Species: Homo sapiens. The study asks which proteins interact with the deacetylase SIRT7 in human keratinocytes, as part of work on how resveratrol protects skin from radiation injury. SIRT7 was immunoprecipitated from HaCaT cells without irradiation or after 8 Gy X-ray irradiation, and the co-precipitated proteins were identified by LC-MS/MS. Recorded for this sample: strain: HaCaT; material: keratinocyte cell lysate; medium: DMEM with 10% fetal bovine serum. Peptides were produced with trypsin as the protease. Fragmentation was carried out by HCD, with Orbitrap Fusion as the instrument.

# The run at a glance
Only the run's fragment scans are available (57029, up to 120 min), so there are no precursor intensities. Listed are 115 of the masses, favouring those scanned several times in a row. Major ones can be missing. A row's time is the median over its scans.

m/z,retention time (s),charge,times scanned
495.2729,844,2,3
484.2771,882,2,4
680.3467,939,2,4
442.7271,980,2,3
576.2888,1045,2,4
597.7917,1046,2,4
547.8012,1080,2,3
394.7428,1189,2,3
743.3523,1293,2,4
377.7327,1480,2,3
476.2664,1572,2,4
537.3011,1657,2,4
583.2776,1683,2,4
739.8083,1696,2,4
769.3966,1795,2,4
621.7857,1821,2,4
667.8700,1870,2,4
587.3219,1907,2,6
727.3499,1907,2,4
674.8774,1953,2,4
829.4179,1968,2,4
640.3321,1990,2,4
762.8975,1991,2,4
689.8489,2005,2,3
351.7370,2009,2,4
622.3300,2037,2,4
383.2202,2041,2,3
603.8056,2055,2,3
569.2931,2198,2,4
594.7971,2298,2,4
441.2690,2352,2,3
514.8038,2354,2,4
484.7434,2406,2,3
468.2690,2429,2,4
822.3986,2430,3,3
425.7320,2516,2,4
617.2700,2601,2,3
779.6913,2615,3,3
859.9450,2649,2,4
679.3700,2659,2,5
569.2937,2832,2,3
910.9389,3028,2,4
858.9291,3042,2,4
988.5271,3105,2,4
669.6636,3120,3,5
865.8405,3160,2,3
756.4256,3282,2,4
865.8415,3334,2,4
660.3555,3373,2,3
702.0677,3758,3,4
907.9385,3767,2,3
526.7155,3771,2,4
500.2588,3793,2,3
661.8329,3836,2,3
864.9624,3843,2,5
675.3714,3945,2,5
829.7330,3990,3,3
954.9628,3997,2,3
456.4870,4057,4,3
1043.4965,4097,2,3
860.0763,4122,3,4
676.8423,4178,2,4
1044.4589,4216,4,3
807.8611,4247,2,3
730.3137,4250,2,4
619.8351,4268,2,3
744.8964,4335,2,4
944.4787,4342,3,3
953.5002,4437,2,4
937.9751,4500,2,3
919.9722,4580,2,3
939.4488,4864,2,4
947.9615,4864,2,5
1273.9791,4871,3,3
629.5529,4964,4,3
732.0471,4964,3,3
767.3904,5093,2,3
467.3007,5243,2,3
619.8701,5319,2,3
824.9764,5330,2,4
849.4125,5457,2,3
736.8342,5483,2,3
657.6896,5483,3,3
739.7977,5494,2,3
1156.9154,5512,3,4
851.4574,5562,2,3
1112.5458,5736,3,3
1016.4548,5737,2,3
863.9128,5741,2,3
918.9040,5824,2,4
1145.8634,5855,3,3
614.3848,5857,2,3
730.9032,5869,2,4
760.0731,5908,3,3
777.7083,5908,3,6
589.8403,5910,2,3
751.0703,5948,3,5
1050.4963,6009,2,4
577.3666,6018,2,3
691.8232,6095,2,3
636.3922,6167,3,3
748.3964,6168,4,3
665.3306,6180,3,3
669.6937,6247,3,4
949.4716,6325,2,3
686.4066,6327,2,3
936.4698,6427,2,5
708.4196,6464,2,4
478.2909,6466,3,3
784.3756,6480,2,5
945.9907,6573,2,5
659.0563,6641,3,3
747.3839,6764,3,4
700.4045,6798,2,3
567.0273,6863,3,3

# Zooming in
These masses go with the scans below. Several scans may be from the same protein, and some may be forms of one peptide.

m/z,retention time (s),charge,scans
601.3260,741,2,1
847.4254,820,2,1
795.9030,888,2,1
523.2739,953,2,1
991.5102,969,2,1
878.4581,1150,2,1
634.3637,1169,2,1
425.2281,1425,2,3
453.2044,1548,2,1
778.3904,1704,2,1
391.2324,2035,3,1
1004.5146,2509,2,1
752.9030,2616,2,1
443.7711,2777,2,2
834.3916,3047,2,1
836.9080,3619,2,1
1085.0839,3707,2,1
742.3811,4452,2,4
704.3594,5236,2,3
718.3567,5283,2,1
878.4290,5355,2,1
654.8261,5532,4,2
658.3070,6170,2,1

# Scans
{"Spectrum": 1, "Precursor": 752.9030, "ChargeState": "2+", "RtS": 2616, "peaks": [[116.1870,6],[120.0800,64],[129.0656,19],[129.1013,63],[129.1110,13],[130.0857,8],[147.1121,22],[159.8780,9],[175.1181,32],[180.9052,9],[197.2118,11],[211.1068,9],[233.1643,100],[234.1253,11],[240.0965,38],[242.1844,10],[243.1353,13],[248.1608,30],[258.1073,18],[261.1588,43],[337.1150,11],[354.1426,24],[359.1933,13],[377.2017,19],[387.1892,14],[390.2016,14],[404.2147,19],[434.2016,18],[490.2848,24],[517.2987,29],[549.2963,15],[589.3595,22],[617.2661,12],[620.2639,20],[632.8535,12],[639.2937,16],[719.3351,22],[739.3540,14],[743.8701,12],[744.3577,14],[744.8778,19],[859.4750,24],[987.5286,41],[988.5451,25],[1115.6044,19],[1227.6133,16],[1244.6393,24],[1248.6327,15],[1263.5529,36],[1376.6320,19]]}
Match: FLEQQNK[Formyl]VLETK
Chance of being right: 90%
From: Keratin, type II cytoskeletal 6A (KRT6A, P02538) (or a close relative)
Fragment assignments: 120.0800: imm F | 129.1013: y1-18 | 130.0857: y1-17 | 147.1121: y1 | 233.1643: a2 | 240.0965: internal-EQ-18 | 243.1353: internal-LE | 248.1608: y2 | 258.1073: internal-EQ | 261.1588: b2 | 359.1933: y3-18 | 377.2017: y3 | 390.2016: b3 | 490.2848: y4 | 549.2963: y9-18^2+ | 589.3595: y5 | 859.4750: y7 | 987.5286: y8 | 1115.6044: y9 | 1227.6133: y10-17 | 1244.6393: y10

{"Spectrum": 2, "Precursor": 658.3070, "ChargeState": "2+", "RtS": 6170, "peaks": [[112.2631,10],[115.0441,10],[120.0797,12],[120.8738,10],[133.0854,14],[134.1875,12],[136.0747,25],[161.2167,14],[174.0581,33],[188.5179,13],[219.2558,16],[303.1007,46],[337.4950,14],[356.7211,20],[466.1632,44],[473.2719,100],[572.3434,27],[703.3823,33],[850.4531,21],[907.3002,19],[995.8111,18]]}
Match: [Acetyl]-MEYFMVPTQK
Chance of being right: 99%
From: Transcription factor AP-4 (TFAP4, Q01664)
Fragment assignments: 120.0797: imm F | 136.0747: imm Y | 174.0581: b1 | 303.1007: b2 | 466.1632: b3 | 473.2719: y4 | 572.3434: y5 | 703.3823: y6 | 850.4531: y7

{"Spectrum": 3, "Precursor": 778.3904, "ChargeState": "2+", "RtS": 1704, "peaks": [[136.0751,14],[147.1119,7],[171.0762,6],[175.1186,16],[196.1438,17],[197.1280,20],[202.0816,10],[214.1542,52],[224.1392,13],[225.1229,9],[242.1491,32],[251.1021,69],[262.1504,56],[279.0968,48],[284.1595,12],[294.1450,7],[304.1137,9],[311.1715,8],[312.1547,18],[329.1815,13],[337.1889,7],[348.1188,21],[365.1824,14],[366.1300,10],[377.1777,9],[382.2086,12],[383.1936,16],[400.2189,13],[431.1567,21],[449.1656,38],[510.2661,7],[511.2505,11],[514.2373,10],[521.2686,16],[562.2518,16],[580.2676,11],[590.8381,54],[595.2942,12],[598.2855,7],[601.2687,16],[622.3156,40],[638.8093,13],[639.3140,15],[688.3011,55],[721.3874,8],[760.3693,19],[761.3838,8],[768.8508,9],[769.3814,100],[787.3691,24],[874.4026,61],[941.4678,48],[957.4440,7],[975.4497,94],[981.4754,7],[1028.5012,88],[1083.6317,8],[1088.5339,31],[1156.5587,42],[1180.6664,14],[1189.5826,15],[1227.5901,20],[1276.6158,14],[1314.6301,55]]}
Match: QLSAQSYGVTSSTAR
Chance of being right: 99%
From: Nuclear pore complex protein Nup153 (NUP153, P49790)
Fragment assignments: 136.0751: imm Y | 175.1186: y1 | 214.1542: a2 | 224.1392: b2-18 | 225.1229: b2-17 | 242.1491: b2 | 251.1021: internal-SY | 311.1715: b3-18 | 312.1547: b3-17 | 329.1815: b3 | 382.2086: b4-18 | 383.1936: b4-17 | 400.2189: b4 | 510.2661: b5-18 | 511.2505: b5-17 | 521.2686: y5 | 598.2855: b6-17 | 622.3156: y6 | 721.3874: y7 | 760.3693: b7-18 | 761.3838: y8-17 | 769.3814: p-18^2+ | 941.4678: y9 | 1028.5012: y10 | 1156.5587: y11 | 1227.5901: y12 | 1314.6301: y13

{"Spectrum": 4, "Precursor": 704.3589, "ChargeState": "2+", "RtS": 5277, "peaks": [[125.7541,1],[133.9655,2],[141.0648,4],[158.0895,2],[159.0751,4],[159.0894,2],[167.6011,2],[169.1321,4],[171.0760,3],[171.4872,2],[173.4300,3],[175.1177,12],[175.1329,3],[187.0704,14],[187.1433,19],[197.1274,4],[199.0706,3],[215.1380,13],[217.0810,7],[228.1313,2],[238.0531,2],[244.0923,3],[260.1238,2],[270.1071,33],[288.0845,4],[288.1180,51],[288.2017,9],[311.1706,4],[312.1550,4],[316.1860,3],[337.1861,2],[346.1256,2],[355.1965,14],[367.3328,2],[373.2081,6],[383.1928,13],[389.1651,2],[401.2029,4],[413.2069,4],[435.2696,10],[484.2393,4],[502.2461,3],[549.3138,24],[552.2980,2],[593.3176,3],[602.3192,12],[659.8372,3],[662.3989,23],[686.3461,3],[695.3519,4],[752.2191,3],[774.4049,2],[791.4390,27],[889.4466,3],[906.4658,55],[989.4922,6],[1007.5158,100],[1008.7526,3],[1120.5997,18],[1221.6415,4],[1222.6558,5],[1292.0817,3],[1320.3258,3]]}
Match: ADTLTDEINFLR
Chance of being right: 99%
From: Keratin, type II cytoskeletal 6A (KRT6A, P02538) (or a close relative)
Fragment assignments: 158.0895: y1-17 | 159.0751: a2 | 175.1177: y1 | 187.0704: b2 | 187.1433: internal-TL-28 | 197.1274: internal-TL-18 | 199.0706: internal-DT-18 | 215.1380: internal-TL | 217.0810: internal-DT | 228.1313: internal-IN | 260.1238: a3 | 270.1071: b3-18 | 288.1180: b3 | 288.2017: y2 | 316.1860: internal-TLT | 346.1256: internal-TDE | 373.2081: a4 | 383.1928: b4-18 | 401.2029: b4 | 435.2696: y3 | 484.2393: b5-18 | 502.2461: b5 | 549.3138: y4 | 602.3192: y10-18^2+ | 659.8372: y11-18^2+ | 662.3989: y5 | 695.3519: p-18^2+ | 774.4049: y6-17 | 791.4390: y6 | 889.4466: y7-17 | 906.4658: y7 | 989.4922: y8-18 | 1007.5158: y8 | 1120.5997: y9 | 1221.6415: y10

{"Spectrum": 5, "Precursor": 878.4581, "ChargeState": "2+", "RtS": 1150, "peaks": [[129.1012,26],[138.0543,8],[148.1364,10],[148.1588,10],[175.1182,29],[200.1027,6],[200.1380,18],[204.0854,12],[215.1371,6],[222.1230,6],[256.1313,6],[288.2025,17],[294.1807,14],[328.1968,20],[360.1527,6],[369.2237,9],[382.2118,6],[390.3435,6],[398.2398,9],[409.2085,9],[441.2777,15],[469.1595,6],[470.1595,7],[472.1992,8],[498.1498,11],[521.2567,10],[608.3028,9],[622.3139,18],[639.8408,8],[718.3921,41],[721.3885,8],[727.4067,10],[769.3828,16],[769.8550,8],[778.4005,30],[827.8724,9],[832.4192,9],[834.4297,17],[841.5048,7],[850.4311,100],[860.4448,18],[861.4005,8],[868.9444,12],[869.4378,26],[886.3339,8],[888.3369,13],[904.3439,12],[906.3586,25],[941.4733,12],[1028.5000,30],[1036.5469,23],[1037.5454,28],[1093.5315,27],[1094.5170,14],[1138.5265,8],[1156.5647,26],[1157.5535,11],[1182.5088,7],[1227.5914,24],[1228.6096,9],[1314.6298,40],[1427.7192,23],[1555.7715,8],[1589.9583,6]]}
Match: AKQLSAQSYGVTSSTAR as its M+1 isotope
Chance of being right: 99%
From: Nuclear pore complex protein Nup153 (NUP153, P49790)
Fragment assignments: 175.1182: y1 | 200.1380: b2 | 328.1968: b3 | 441.2777: b4 | 622.3139: y6 | 721.3885: y7 | 727.4067: b7 | 769.3828: y15-18^2+ | 778.4005: y8 | 868.9444: p-18^2+ | 869.4378: p-17^2+ | 941.4733: y9 | 1028.5000: y10 | 1138.5265: y11-18 | 1156.5647: y11 | 1227.5914: y12 | 1314.6298: y13 | 1427.7192: y14 | 1555.7715: y15

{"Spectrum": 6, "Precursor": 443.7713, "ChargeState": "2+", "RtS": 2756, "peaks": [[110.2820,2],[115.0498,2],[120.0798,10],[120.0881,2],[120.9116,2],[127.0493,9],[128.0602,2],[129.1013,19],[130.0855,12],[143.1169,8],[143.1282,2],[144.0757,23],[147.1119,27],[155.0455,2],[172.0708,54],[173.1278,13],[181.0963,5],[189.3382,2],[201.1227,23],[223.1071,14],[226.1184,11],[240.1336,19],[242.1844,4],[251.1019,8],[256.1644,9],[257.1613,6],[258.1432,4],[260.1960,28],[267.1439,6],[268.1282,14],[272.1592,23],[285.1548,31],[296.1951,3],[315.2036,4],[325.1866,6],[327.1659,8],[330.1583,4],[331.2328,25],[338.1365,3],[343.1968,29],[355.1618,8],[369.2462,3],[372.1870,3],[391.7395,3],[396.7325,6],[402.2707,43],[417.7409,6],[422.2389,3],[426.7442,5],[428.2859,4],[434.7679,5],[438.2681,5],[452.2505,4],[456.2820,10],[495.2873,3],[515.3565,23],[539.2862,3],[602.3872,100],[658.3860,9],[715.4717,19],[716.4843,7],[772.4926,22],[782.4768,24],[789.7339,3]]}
Match: NGLSLAALK
Chance of being right: 99%
From: Histone H1.5 (H1-5, P16401)
Fragment assignments: 129.1013: y1-18 | 130.0855: y1-17 | 144.0757: a2 | 147.1119: y1 | 155.0455: b2-17 | 172.0708: b2 | 173.1278: internal-LS-28 | 201.1227: internal-LS | 240.1336: internal-GLS-18 | 242.1844: y2-18 | 256.1644: internal-LAA | 257.1613: a3 | 258.1432: internal-GLS | 260.1960: y2 | 267.1439: b3-18 | 268.1282: b3-17 | 272.1592: internal-SLA | 285.1548: b3 | 331.2328: y3 | 343.1968: internal-SLAA | 355.1618: b4-17 | 369.2462: internal-LAAL | 372.1870: b4 | 402.2707: y4 | 434.7679: p-18^2+ | 515.3565: y5 | 539.2862: b6-17 | 602.3872: y6 | 715.4717: y7 | 772.4926: y8

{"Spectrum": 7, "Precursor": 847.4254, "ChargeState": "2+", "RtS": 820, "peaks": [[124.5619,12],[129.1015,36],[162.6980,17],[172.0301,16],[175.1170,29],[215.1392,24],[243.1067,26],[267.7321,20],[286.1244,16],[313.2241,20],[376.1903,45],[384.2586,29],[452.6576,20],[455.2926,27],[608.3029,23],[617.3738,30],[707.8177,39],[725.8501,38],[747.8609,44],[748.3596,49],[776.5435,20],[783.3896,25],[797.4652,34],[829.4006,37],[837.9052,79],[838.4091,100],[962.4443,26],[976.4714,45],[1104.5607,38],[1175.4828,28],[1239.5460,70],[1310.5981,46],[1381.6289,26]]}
Match: KALAAGGYDVEKN[Deamidated]NSR
Chance of being right: 98%
From: Histone H1.5 (H1-5, P16401)
Fragment assignments: 175.1170: y1 | 313.2241: b3 | 376.1903: y3 | 384.2586: b4 | 455.2926: b5 | 747.8609: y14^2+ | 748.3596: y6 | 783.3896: y15^2+ | 829.4006: y7-18 | 838.4091: p-18^2+ | 962.4443: y8 | 1239.5460: y11 | 1310.5981: y12 | 1381.6289: y13

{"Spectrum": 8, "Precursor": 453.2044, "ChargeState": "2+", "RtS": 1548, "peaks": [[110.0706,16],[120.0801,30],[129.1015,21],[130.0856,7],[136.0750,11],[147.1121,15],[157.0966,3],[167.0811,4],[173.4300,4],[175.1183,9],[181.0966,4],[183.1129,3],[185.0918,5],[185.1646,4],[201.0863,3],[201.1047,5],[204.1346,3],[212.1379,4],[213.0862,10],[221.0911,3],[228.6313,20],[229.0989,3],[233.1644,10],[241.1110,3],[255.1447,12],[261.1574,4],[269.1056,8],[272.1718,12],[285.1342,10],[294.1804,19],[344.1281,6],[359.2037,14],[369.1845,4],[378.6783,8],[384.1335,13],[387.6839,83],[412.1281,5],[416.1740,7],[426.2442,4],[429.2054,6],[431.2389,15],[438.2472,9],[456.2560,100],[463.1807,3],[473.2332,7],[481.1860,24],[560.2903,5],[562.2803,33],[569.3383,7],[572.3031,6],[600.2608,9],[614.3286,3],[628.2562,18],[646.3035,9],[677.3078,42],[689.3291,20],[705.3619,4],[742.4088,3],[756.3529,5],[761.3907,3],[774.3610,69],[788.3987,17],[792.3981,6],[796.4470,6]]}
Match: MPDMHFK
Chance of being right: 99%
From: Neuroblast differentiation-associated protein AHNAK (AHNAK, Q09666)
Fragment assignments: 110.0706: imm H | 120.0801: imm F | 129.1015: y1-18 | 130.0856: y1-17 | 147.1121: y1 | 185.0918: internal-PD-28 | 201.1047: a2 | 213.0862: internal-PD | 229.0989: b2 | 241.1110: internal-MH-28 | 269.1056: internal-MH | 285.1342: internal-HF | 294.1804: y2 | 344.1281: b3 | 378.6783: y6-18^2+ | 384.1335: internal-DMH | 387.6839: y6^2+ | 416.1740: internal-MHF | 431.2389: y3 | 481.1860: internal-PDMH | 562.2803: y4 | 628.2562: internal-PDMHF | 677.3078: y5 | 756.3529: y6-18 | 774.3610: y6

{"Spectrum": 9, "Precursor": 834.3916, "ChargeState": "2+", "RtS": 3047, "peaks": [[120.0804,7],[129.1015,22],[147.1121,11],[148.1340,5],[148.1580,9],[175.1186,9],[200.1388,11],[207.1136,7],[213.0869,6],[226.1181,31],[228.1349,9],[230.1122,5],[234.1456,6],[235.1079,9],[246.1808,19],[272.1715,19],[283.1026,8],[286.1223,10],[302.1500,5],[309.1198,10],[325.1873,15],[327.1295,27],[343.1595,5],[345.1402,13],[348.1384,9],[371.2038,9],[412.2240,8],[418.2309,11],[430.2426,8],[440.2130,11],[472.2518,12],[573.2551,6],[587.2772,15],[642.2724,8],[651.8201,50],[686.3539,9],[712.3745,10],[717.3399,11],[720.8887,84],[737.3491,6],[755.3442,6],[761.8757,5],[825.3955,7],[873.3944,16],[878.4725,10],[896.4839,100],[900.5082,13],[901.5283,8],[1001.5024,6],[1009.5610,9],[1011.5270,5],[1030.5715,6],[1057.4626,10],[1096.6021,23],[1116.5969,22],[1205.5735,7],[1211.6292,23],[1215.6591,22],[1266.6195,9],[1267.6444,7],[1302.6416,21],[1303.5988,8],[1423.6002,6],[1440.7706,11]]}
Match: FSMPGFKGEGPDGDVK
Chance of being right: 99%
From: Neuroblast differentiation-associated protein AHNAK (AHNAK, Q09666)
Fragment assignments: 120.0804: imm F | 129.1015: y1-18 | 147.1121: y1 | 207.1136: a2 | 235.1079: b2 | 246.1808: y2 | 286.1223: internal-MPG | 302.1500: internal-PGF | 327.1295: internal-GPDG | 348.1384: b3-18 | 418.2309: y4 | 430.2426: internal-PGFK | 651.8201: y13^2+ | 717.3399: y14^2+ | 825.3955: p-18^2+ | 873.3944: y9 | 1001.5024: y10 | 1205.5735: y12 | 1302.6416: y13

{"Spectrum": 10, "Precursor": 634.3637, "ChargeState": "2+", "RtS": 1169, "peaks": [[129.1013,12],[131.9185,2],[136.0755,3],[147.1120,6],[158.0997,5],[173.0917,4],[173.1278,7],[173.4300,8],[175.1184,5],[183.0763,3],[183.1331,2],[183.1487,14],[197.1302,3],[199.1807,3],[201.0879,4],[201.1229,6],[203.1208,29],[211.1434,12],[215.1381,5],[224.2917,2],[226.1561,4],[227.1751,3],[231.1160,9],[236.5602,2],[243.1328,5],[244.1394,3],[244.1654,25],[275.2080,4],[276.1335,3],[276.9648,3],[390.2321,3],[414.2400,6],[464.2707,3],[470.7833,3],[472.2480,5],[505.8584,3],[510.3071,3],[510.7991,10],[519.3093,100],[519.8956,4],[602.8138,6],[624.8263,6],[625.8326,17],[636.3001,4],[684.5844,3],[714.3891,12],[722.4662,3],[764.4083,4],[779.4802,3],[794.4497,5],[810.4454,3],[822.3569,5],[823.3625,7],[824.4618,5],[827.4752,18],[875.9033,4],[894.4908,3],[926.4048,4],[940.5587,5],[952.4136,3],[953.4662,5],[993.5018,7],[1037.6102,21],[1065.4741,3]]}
Match: MVPLLNKNNPK
Chance of being right: 99%
From: Junction plakoglobin (JUP, P14923)
Fragment assignments: 129.1013: y1-18 | 147.1120: y1 | 183.1487: internal-PL-28 | 197.1302: internal-VP | 199.1807: internal-LL-28 | 203.1208: a2 | 211.1434: internal-PL | 226.1561: y2-18 | 227.1751: internal-LL | 231.1160: b2 | 244.1654: y2 | 390.2321: b7-17^2+ | 414.2400: y7^2+ | 470.7833: y8^2+ | 472.2480: y4 | 510.7991: y9-17^2+ | 519.3093: y9^2+ | 714.3891: y6 | 810.4454: y7-17 | 827.4752: y7 | 940.5587: y8 | 1037.6102: y9

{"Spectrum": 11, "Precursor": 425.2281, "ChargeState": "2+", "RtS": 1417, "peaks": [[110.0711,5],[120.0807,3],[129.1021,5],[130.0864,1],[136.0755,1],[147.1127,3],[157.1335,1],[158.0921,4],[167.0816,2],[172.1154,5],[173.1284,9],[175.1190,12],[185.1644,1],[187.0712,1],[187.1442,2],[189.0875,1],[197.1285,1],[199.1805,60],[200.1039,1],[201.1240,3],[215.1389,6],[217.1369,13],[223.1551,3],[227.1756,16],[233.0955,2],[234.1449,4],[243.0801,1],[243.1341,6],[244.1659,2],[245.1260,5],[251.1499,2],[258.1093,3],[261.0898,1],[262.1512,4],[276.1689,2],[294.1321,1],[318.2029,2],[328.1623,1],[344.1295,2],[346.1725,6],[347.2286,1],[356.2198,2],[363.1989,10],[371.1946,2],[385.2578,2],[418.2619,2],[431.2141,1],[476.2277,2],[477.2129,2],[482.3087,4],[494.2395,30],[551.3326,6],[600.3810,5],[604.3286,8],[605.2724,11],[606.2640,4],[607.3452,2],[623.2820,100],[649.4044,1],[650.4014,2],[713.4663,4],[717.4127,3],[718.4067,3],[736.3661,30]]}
Match: LLEMTSR
Chance of being right: 99%
From: Ribosomal RNA processing protein 1 homolog B (RRP1B, Q14684)
Fragment assignments: 158.0921: y1-17 | 175.1190: y1 | 189.0875: internal-TS | 199.1805: a2 | 215.1389: internal-LE-28 | 227.1756: b2 | 233.0955: internal-MT | 243.0801: internal-EM-18 | 243.1341: internal-LE | 245.1260: y2-17 | 261.0898: internal-EM | 262.1512: y2 | 346.1725: y3-17 | 356.2198: b3 | 363.1989: y3 | 476.2277: y4-18 | 477.2129: y4-17 | 494.2395: y4 | 605.2724: y5-18 | 623.2820: y5 | 736.3661: y6

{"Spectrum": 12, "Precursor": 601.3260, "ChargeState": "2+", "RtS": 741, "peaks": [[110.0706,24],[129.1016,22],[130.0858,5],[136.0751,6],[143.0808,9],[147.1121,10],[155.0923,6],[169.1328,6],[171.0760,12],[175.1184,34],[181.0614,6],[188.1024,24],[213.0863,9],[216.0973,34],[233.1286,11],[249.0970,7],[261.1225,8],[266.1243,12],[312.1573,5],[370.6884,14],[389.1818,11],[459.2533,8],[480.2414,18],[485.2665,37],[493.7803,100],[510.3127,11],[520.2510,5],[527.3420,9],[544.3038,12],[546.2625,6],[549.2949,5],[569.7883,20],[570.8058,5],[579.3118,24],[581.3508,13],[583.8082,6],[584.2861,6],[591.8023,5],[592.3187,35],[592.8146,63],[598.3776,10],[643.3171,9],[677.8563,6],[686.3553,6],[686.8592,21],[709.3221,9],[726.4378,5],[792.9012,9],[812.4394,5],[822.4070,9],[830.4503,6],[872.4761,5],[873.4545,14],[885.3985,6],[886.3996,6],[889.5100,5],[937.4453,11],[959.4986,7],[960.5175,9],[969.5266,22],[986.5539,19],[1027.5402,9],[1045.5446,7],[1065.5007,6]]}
Match: NTPYQAPVRR
Chance of being right: 99%
From: Nuclear pore complex protein Nup153 (NUP153, P49790)
Fragment assignments: 136.0751: imm Y | 175.1184: y1 | 188.1024: a2 | 216.0973: b2 | 233.1286: internal-PY-28 | 261.1225: internal-PY | 389.1818: internal-PYQ | 485.2665: y8-17^2+ | 493.7803: y8^2+ | 510.3127: y4-17 | 527.3420: y4 | 544.3038: y9^2+ | 581.3508: y5-17 | 592.3187: p-18^2+ | 592.8146: p-17^2+ | 598.3776: y5 | 726.4378: y6 | 872.4761: y7-17 | 889.5100: y7 | 969.5266: y8-17 | 986.5539: y8 | 1027.5402: b9

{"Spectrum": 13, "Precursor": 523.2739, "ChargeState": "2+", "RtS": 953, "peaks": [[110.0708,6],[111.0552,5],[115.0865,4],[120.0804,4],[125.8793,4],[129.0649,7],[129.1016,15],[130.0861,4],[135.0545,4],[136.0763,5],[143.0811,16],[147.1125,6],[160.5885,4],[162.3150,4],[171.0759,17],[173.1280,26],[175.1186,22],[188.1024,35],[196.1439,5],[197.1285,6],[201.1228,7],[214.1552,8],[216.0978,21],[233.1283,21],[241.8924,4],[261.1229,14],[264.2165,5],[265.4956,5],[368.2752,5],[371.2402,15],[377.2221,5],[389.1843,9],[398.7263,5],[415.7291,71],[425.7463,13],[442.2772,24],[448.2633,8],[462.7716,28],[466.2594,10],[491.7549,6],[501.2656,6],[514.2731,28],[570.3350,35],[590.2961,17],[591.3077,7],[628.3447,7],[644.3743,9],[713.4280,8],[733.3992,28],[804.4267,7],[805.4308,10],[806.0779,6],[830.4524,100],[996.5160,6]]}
Compared with scan 12, this peptide measures about 156.10 Da lighter. Recurring here: scan 12's b2 and y1. Moved by the same mass: that scan's y4 to 371.2402 (y3 here), y5 to 442.2772 (y4 here), y6 to 570.3350 (y5 here), y7 to 733.3992 (y6 here), y8 to 830.4524 (y7 here).
Match: NTPYQAPVR
Chance of being right: 99%
From: Nuclear pore complex protein Nup153 (NUP153, P49790)
Fragment assignments: 136.0763: imm Y | 175.1186: y1 | 188.1024: a2 | 197.1285: internal-PV | 216.0978: b2 | 233.1283: internal-PY-28 | 261.1229: internal-PY | 371.2402: y3 | 389.1843: internal-PYQ | 415.7291: y7^2+ | 442.2772: y4 | 514.2731: p-18^2+ | 570.3350: y5 | 733.3992: y6 | 830.4524: y7

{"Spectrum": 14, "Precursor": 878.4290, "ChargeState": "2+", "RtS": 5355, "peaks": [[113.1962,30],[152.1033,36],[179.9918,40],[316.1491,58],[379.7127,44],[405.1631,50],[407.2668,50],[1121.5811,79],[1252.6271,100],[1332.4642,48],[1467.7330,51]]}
Match: TSTDVMDSQEALAFLK
Chance of being right: 90%
From: Schlafen family member 5 (SLFN5, Q08AF3)
Fragment assignments: 316.1491: internal-TDV | 405.1631: b4 | 407.2668: y3 | 1121.5811: y10 | 1252.6271: y11

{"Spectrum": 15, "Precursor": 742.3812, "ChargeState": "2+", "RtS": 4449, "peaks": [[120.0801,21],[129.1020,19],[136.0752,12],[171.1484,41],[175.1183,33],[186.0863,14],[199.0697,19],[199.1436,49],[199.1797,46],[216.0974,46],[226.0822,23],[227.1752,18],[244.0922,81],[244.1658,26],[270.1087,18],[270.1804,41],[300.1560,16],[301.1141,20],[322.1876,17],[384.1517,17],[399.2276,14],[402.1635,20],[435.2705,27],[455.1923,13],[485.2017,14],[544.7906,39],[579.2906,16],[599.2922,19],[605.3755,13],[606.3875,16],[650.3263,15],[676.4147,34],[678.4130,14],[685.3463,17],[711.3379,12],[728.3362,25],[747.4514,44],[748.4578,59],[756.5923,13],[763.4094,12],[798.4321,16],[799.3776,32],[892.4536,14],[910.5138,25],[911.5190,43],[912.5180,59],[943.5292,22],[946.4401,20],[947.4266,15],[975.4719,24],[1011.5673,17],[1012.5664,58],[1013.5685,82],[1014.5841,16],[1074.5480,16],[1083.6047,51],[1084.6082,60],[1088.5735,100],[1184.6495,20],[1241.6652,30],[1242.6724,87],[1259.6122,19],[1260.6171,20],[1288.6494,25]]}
Match: NEGTATYAAAVLFR
Chance of being right: 99%
From: Junction plakoglobin (JUP, P14923)
Fragment assignments: 120.0801: imm F | 136.0752: imm Y | 175.1183: y1 | 216.0974: a2 | 226.0822: b2-18 | 244.0922: b2 | 301.1141: b3 | 322.1876: y2 | 384.1517: b4-18 | 402.1635: b4 | 435.2705: y3 | 455.1923: b5-18 | 605.3755: y5 | 676.4147: y6 | 747.4514: y7 | 910.5138: y8 | 1011.5673: y9

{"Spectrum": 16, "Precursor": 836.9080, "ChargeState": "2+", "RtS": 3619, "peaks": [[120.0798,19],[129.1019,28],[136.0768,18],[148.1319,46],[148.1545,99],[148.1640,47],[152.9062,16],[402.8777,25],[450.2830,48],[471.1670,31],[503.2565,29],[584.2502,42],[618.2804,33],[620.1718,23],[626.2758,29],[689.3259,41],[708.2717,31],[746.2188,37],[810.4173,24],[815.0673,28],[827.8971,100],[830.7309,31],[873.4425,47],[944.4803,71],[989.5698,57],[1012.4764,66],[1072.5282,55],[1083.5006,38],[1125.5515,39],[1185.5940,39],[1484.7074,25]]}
Match: QC[+71.0371]ANLQAAIADAEQR
Chance of being right: 90%
From: Keratin, type II cytoskeletal 6A (KRT6A, P02538) (or a close relative)
Fragment assignments: 471.1670: b4-17 | 503.2565: y4 | 584.2502: b5-17 | 618.2804: y5 | 689.3259: y6 | 827.8971: p-18^2+ | 873.4425: y8 | 944.4803: y9 | 1072.5282: y10

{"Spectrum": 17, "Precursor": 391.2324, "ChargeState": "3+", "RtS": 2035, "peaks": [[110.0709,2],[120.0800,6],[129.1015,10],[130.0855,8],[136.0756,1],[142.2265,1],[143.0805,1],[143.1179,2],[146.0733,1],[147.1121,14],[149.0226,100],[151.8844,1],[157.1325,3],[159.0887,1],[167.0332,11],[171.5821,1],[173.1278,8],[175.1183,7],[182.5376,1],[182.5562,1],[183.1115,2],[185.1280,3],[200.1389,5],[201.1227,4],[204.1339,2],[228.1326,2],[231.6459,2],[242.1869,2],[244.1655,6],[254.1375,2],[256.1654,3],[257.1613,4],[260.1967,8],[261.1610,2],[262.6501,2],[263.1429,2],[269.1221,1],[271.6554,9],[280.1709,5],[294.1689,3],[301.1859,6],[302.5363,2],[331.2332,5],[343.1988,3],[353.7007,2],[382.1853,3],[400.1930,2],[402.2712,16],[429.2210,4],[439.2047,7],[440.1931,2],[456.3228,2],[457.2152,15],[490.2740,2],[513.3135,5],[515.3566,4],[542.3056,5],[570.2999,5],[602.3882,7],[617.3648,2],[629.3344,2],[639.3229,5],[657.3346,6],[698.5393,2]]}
Compared with scan 6, this peptide measures about 285.15 Da heavier. Recurring here: scan 6's y1, y2, y3, y4, y5 and y6. Shifted by that mass: scan 6's b2 to 457.2152 (b4 here), b3 to 570.2999 (b5 here), b4 to 657.3346 (b6 here).
Match: ERNGLSLAALK
Chance of being right: 99%
From: Histone H1.5 (H1-5, P16401)
Fragment assignments: 129.1015: y1-18 | 130.0855: y1-17 | 147.1121: y1 | 242.1869: y2-18 | 256.1654: internal-LAA | 260.1967: y2 | 269.1221: b2-17 | 331.2332: y3 | 343.1988: internal-SLAA | 382.1853: b3-18 | 400.1930: b3 | 402.2712: y4 | 429.2210: a4 | 439.2047: b4-18 | 440.1931: b4-17 | 457.2152: b4 | 513.3135: y10-17^2+ | 515.3566: y5 | 542.3056: a5 | 570.2999: b5 | 602.3882: y6 | 629.3344: a6 | 639.3229: b6-18 | 657.3346: b6

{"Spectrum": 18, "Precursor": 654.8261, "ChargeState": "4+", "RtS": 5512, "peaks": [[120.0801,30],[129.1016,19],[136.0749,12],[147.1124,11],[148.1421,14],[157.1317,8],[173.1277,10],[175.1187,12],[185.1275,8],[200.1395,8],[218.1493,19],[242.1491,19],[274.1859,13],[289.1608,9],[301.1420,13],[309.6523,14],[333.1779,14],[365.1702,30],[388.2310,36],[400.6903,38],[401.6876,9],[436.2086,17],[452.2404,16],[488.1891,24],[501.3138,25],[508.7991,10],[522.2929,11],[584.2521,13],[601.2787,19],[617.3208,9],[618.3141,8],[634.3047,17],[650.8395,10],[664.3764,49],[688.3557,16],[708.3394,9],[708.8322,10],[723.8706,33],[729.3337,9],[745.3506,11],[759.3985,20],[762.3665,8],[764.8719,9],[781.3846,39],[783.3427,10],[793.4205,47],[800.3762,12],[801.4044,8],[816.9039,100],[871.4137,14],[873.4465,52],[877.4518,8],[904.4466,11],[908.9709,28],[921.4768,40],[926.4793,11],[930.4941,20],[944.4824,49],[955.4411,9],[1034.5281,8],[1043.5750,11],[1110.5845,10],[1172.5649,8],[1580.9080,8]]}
Match: QC[+71.0371]ANLQAAIADAEQRGEMALKDAK
Chance of being right: 90%
From: Keratin, type II cytoskeletal 6A (KRT6A, P02538) (or a close relative)
Fragment assignments: 129.1016: y1-18 | 147.1124: y1 | 157.1317: internal-AI-28 | 185.1275: internal-AI | 200.1395: y2-18 | 218.1493: y2 | 242.1491: internal-LQ | 333.1779: y3 | 488.1891: b4 | 584.2521: b5-17 | 601.2787: b5 | 688.3557: y12^2+ | 723.8706: y13^2+ | 729.3337: b6 | 759.3985: y7-17 | 781.3846: y14^2+ | 783.3427: b7-17 | 800.3762: b7 | 816.9039: y15^2+ | 871.4137: b8 | 873.4465: y16^2+ | 908.9709: y17^2+ | 944.4824: y18^2+

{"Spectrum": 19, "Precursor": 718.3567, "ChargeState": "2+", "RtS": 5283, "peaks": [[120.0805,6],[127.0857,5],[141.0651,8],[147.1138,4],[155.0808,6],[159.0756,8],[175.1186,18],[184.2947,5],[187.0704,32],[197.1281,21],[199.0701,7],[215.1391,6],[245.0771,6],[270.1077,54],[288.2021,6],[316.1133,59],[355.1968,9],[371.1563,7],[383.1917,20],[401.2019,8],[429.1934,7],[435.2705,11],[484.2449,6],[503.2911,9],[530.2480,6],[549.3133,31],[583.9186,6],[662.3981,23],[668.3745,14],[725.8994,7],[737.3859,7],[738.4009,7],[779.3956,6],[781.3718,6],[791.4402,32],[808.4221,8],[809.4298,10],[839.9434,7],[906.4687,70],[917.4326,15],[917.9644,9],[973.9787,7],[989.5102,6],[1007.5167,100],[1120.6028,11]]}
Compared with scan 4, this peptide measures about 28.00 Da heavier. The peaks in common include scan 4's y2, y3, y4, y5, y6, y7, y8 and y9. Moved by the same mass: scan 4's b3 to 316.1133, b4 to 429.1934, b5 to 530.2480.
Match: ADT[Formyl]LTDEINFLR
Chance of being right: 85%
Could also be: [Formyl]-ADTLTDEINFLR (confidence 5%)
The doubt is over which residue is modified.
From: Keratin, type II cytoskeletal 6A (KRT6A, P02538) (or a close relative)
Fragment assignments, assuming the first: 120.0805: imm F | 159.0756: a2 | 175.1186: y1 | 187.0704: b2 | 197.1281: internal-LT-18 | 215.1391: internal-LT | 245.0771: internal-DT[Formyl] | 288.2021: y2 | 316.1133: b3 | 401.2019: a4 | 429.1934: b4 | 435.2705: y3 | 530.2480: b5 | 549.3133: y4 | 662.3981: y5 | 791.4402: y6 | 906.4687: y7 | 989.5102: y8-18 | 1007.5167: y8 | 1120.6028: y9

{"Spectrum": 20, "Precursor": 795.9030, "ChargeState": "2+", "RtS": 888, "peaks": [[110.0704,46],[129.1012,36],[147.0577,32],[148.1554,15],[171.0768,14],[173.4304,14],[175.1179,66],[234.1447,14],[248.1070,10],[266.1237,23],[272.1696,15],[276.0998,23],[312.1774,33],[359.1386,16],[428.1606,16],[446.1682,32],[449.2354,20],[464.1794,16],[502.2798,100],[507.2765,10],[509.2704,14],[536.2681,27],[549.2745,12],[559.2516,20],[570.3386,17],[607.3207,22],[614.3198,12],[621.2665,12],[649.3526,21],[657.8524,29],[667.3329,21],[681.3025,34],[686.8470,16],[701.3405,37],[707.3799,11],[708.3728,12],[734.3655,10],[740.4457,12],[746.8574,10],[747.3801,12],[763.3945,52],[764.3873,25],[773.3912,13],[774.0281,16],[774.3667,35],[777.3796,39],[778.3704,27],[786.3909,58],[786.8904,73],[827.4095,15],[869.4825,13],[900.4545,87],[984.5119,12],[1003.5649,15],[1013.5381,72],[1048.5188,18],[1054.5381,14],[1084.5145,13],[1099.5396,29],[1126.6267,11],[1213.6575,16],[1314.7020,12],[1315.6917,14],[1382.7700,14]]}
Match: C[+71.0371]TTSILHNLSHHR as its M+1 isotope
Chance of being right: 90%
From: Junction plakoglobin (JUP, P14923)
Fragment assignments: 110.0704: imm H | 147.0577: a1 | 175.1179: y1 | 248.1070: a2 | 276.0998: b2 | 312.1774: y2 | 359.1386: b3-18 | 446.1682: b4-18 | 449.2354: y3 | 464.1794: b4 | 507.2765: y8^2+ | 536.2681: y4 | 559.2516: b5-18 | 607.3207: y10^2+ | 649.3526: y5 | 657.8524: y11^2+ | 708.3728: y12^2+ | 763.3945: y6 | 786.3909: p-18^2+ | 786.8904: p-17^2+ | 827.4095: b7 | 900.4545: y7 | 1013.5381: y8 | 1054.5381: b9 | 1126.6267: y9 | 1213.6575: y10 | 1314.7020: y11

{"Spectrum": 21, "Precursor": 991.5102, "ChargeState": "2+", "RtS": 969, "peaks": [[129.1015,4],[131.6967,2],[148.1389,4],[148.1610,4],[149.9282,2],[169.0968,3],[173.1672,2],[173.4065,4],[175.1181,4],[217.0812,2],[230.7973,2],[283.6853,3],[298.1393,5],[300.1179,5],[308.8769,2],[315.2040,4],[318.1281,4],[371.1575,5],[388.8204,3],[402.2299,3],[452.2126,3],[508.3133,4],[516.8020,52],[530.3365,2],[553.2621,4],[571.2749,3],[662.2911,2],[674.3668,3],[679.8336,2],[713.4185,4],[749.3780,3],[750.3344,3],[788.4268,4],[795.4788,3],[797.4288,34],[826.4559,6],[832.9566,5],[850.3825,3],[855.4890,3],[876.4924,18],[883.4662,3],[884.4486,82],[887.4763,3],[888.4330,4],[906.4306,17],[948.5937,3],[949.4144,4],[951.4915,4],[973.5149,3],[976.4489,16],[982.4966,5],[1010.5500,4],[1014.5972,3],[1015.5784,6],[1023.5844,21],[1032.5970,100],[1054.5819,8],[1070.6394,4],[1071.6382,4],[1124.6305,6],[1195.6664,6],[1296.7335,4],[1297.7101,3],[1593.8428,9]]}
Match: SETAPAETATPAPVEKSPAK
Chance of being right: 99%
From: Histone H1.5 (H1-5, P16401)
Fragment assignments: 129.1015: y1-18 | 217.0812: b2 | 298.1393: internal-PAE | 300.1179: b3-18 | 315.2040: y3 | 318.1281: b3 | 371.1575: b4-18 | 402.2299: y4 | 530.3365: y5 | 571.2749: internal-PAETAT | 788.4268: y16-18^2+ | 797.4288: y16^2+ | 832.9566: y17^2+ | 855.4890: y8 | 883.4662: y18^2+ | 982.4966: p-18^2+ | 1023.5844: y10 | 1124.6305: y11 | 1195.6664: y12 | 1296.7335: y13 | 1593.8428: y16

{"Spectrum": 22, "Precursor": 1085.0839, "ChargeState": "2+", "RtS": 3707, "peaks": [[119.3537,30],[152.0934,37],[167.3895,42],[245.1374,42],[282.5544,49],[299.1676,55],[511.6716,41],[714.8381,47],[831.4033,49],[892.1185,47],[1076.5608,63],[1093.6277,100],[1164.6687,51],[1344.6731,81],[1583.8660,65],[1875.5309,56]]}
Match: NLALC[+71.0371]PANHAPLQEAAVIPR
Chance of being right: 60%
From: Junction plakoglobin (JUP, P14923), if the peptide is right
Fragment assignments: 299.1676: b3 | 1076.5608: p-17^2+ | 1093.6277: y10 | 1164.6687: y11 | 1583.8660: y15

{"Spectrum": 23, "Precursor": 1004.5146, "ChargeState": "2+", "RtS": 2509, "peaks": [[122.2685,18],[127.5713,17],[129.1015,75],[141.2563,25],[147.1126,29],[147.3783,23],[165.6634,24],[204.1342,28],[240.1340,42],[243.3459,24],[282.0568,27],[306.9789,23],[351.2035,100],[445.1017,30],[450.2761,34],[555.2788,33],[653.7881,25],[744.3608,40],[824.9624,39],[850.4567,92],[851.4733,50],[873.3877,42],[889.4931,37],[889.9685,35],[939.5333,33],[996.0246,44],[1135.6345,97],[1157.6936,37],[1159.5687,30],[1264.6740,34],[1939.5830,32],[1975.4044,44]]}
Match: TEEKQQEPVTSTSLVFGK
Chance of being right: 90%
From: Nuclear pore complex protein Nup153 (NUP153, P49790)
Fragment assignments: 129.1015: y1-18 | 147.1126: y1 | 204.1342: y2 | 351.2035: y3 | 450.2761: y4 | 744.3608: b6 | 824.9624: y15^2+ | 873.3877: b7 | 939.5333: y9 | 1135.6345: y11 | 1264.6740: y12

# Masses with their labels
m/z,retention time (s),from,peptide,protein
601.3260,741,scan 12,NTPYQAPVRR,NUP153
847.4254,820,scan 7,KALAAGGYDVEKN[Deamidated]NSR,H1-5
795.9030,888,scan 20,C[+71.0371]TTSILHNLSHHR as its M+1 isotope,JUP
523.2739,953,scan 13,NTPYQAPVR,NUP153
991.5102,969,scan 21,SETAPAETATPAPVEKSPAK,H1-5
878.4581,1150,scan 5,AKQLSAQSYGVTSSTAR as its M+1 isotope,NUP153
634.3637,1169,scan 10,MVPLLNKNNPK,JUP
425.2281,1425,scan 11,LLEMTSR,RRP1B
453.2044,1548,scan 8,MPDMHFK,AHNAK
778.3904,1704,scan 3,QLSAQSYGVTSSTAR,NUP153
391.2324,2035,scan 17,ERNGLSLAALK,H1-5
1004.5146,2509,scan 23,TEEKQQEPVTSTSLVFGK,NUP153
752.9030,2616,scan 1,FLEQQNK[Formyl]VLETK,KRT6A (or a close relative)
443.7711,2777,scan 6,NGLSLAALK,H1-5
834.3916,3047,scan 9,FSMPGFKGEGPDGDVK,AHNAK
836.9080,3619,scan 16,QC[+71.0371]ANLQAAIADAEQR,KRT6A (or a close relative)
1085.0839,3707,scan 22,NLALC[+71.0371]PANHAPLQEAAVIPR (uncertain),"JUP, if the peptide is right"
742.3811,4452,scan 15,NEGTATYAAAVLFR,JUP
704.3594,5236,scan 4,ADTLTDEINFLR,KRT6A (or a close relative)
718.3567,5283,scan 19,ADT[Formyl]LTDEINFLR (site uncertain),KRT6A (or a close relative)
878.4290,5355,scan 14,TSTDVMDSQEALAFLK,SLFN5
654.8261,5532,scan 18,QC[+71.0371]ANLQAAIADAEQRGEMALKDAK,KRT6A (or a close relative)
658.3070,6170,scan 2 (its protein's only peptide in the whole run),[Acetyl]-MEYFMVPTQK,TFAP4 (rests on one peptide)

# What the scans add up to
- Scans 1, 4, 16, 18 and 19: 4 peptides of Keratin, type II cytoskeletal 6A (KRT6A, P02538). These scans cover residues 183-194, 288-299 and 401-424 of its 564 residues. Each could also come from a close relative.
- Scans 3, 5, 12, 13 and 23: 5 peptides of Nuclear pore complex protein Nup153 (NUP153, P49790). These scans cover residues 280-289, 293-309 and 1103-1120 of its 1475 residues.
- Scans 6, 7, 17 and 21: 4 peptides of Histone H1.5 (H1-5, P16401). These scans cover residues 2-21 and 56-82 of its 226 residues.
- Scans 8 and 9: 2 peptides of Neuroblast differentiation-associated protein AHNAK (AHNAK, Q09666). These scans cover residues 1912-1918 and 2646-2661 of its 5890 residues.
- Scans 10, 15 and 20: 3 peptides of Junction plakoglobin (JUP, P14923). These scans cover residues 204-216, 273-283 and 638-651 of its 745 residues. Scan 22 may belong here too.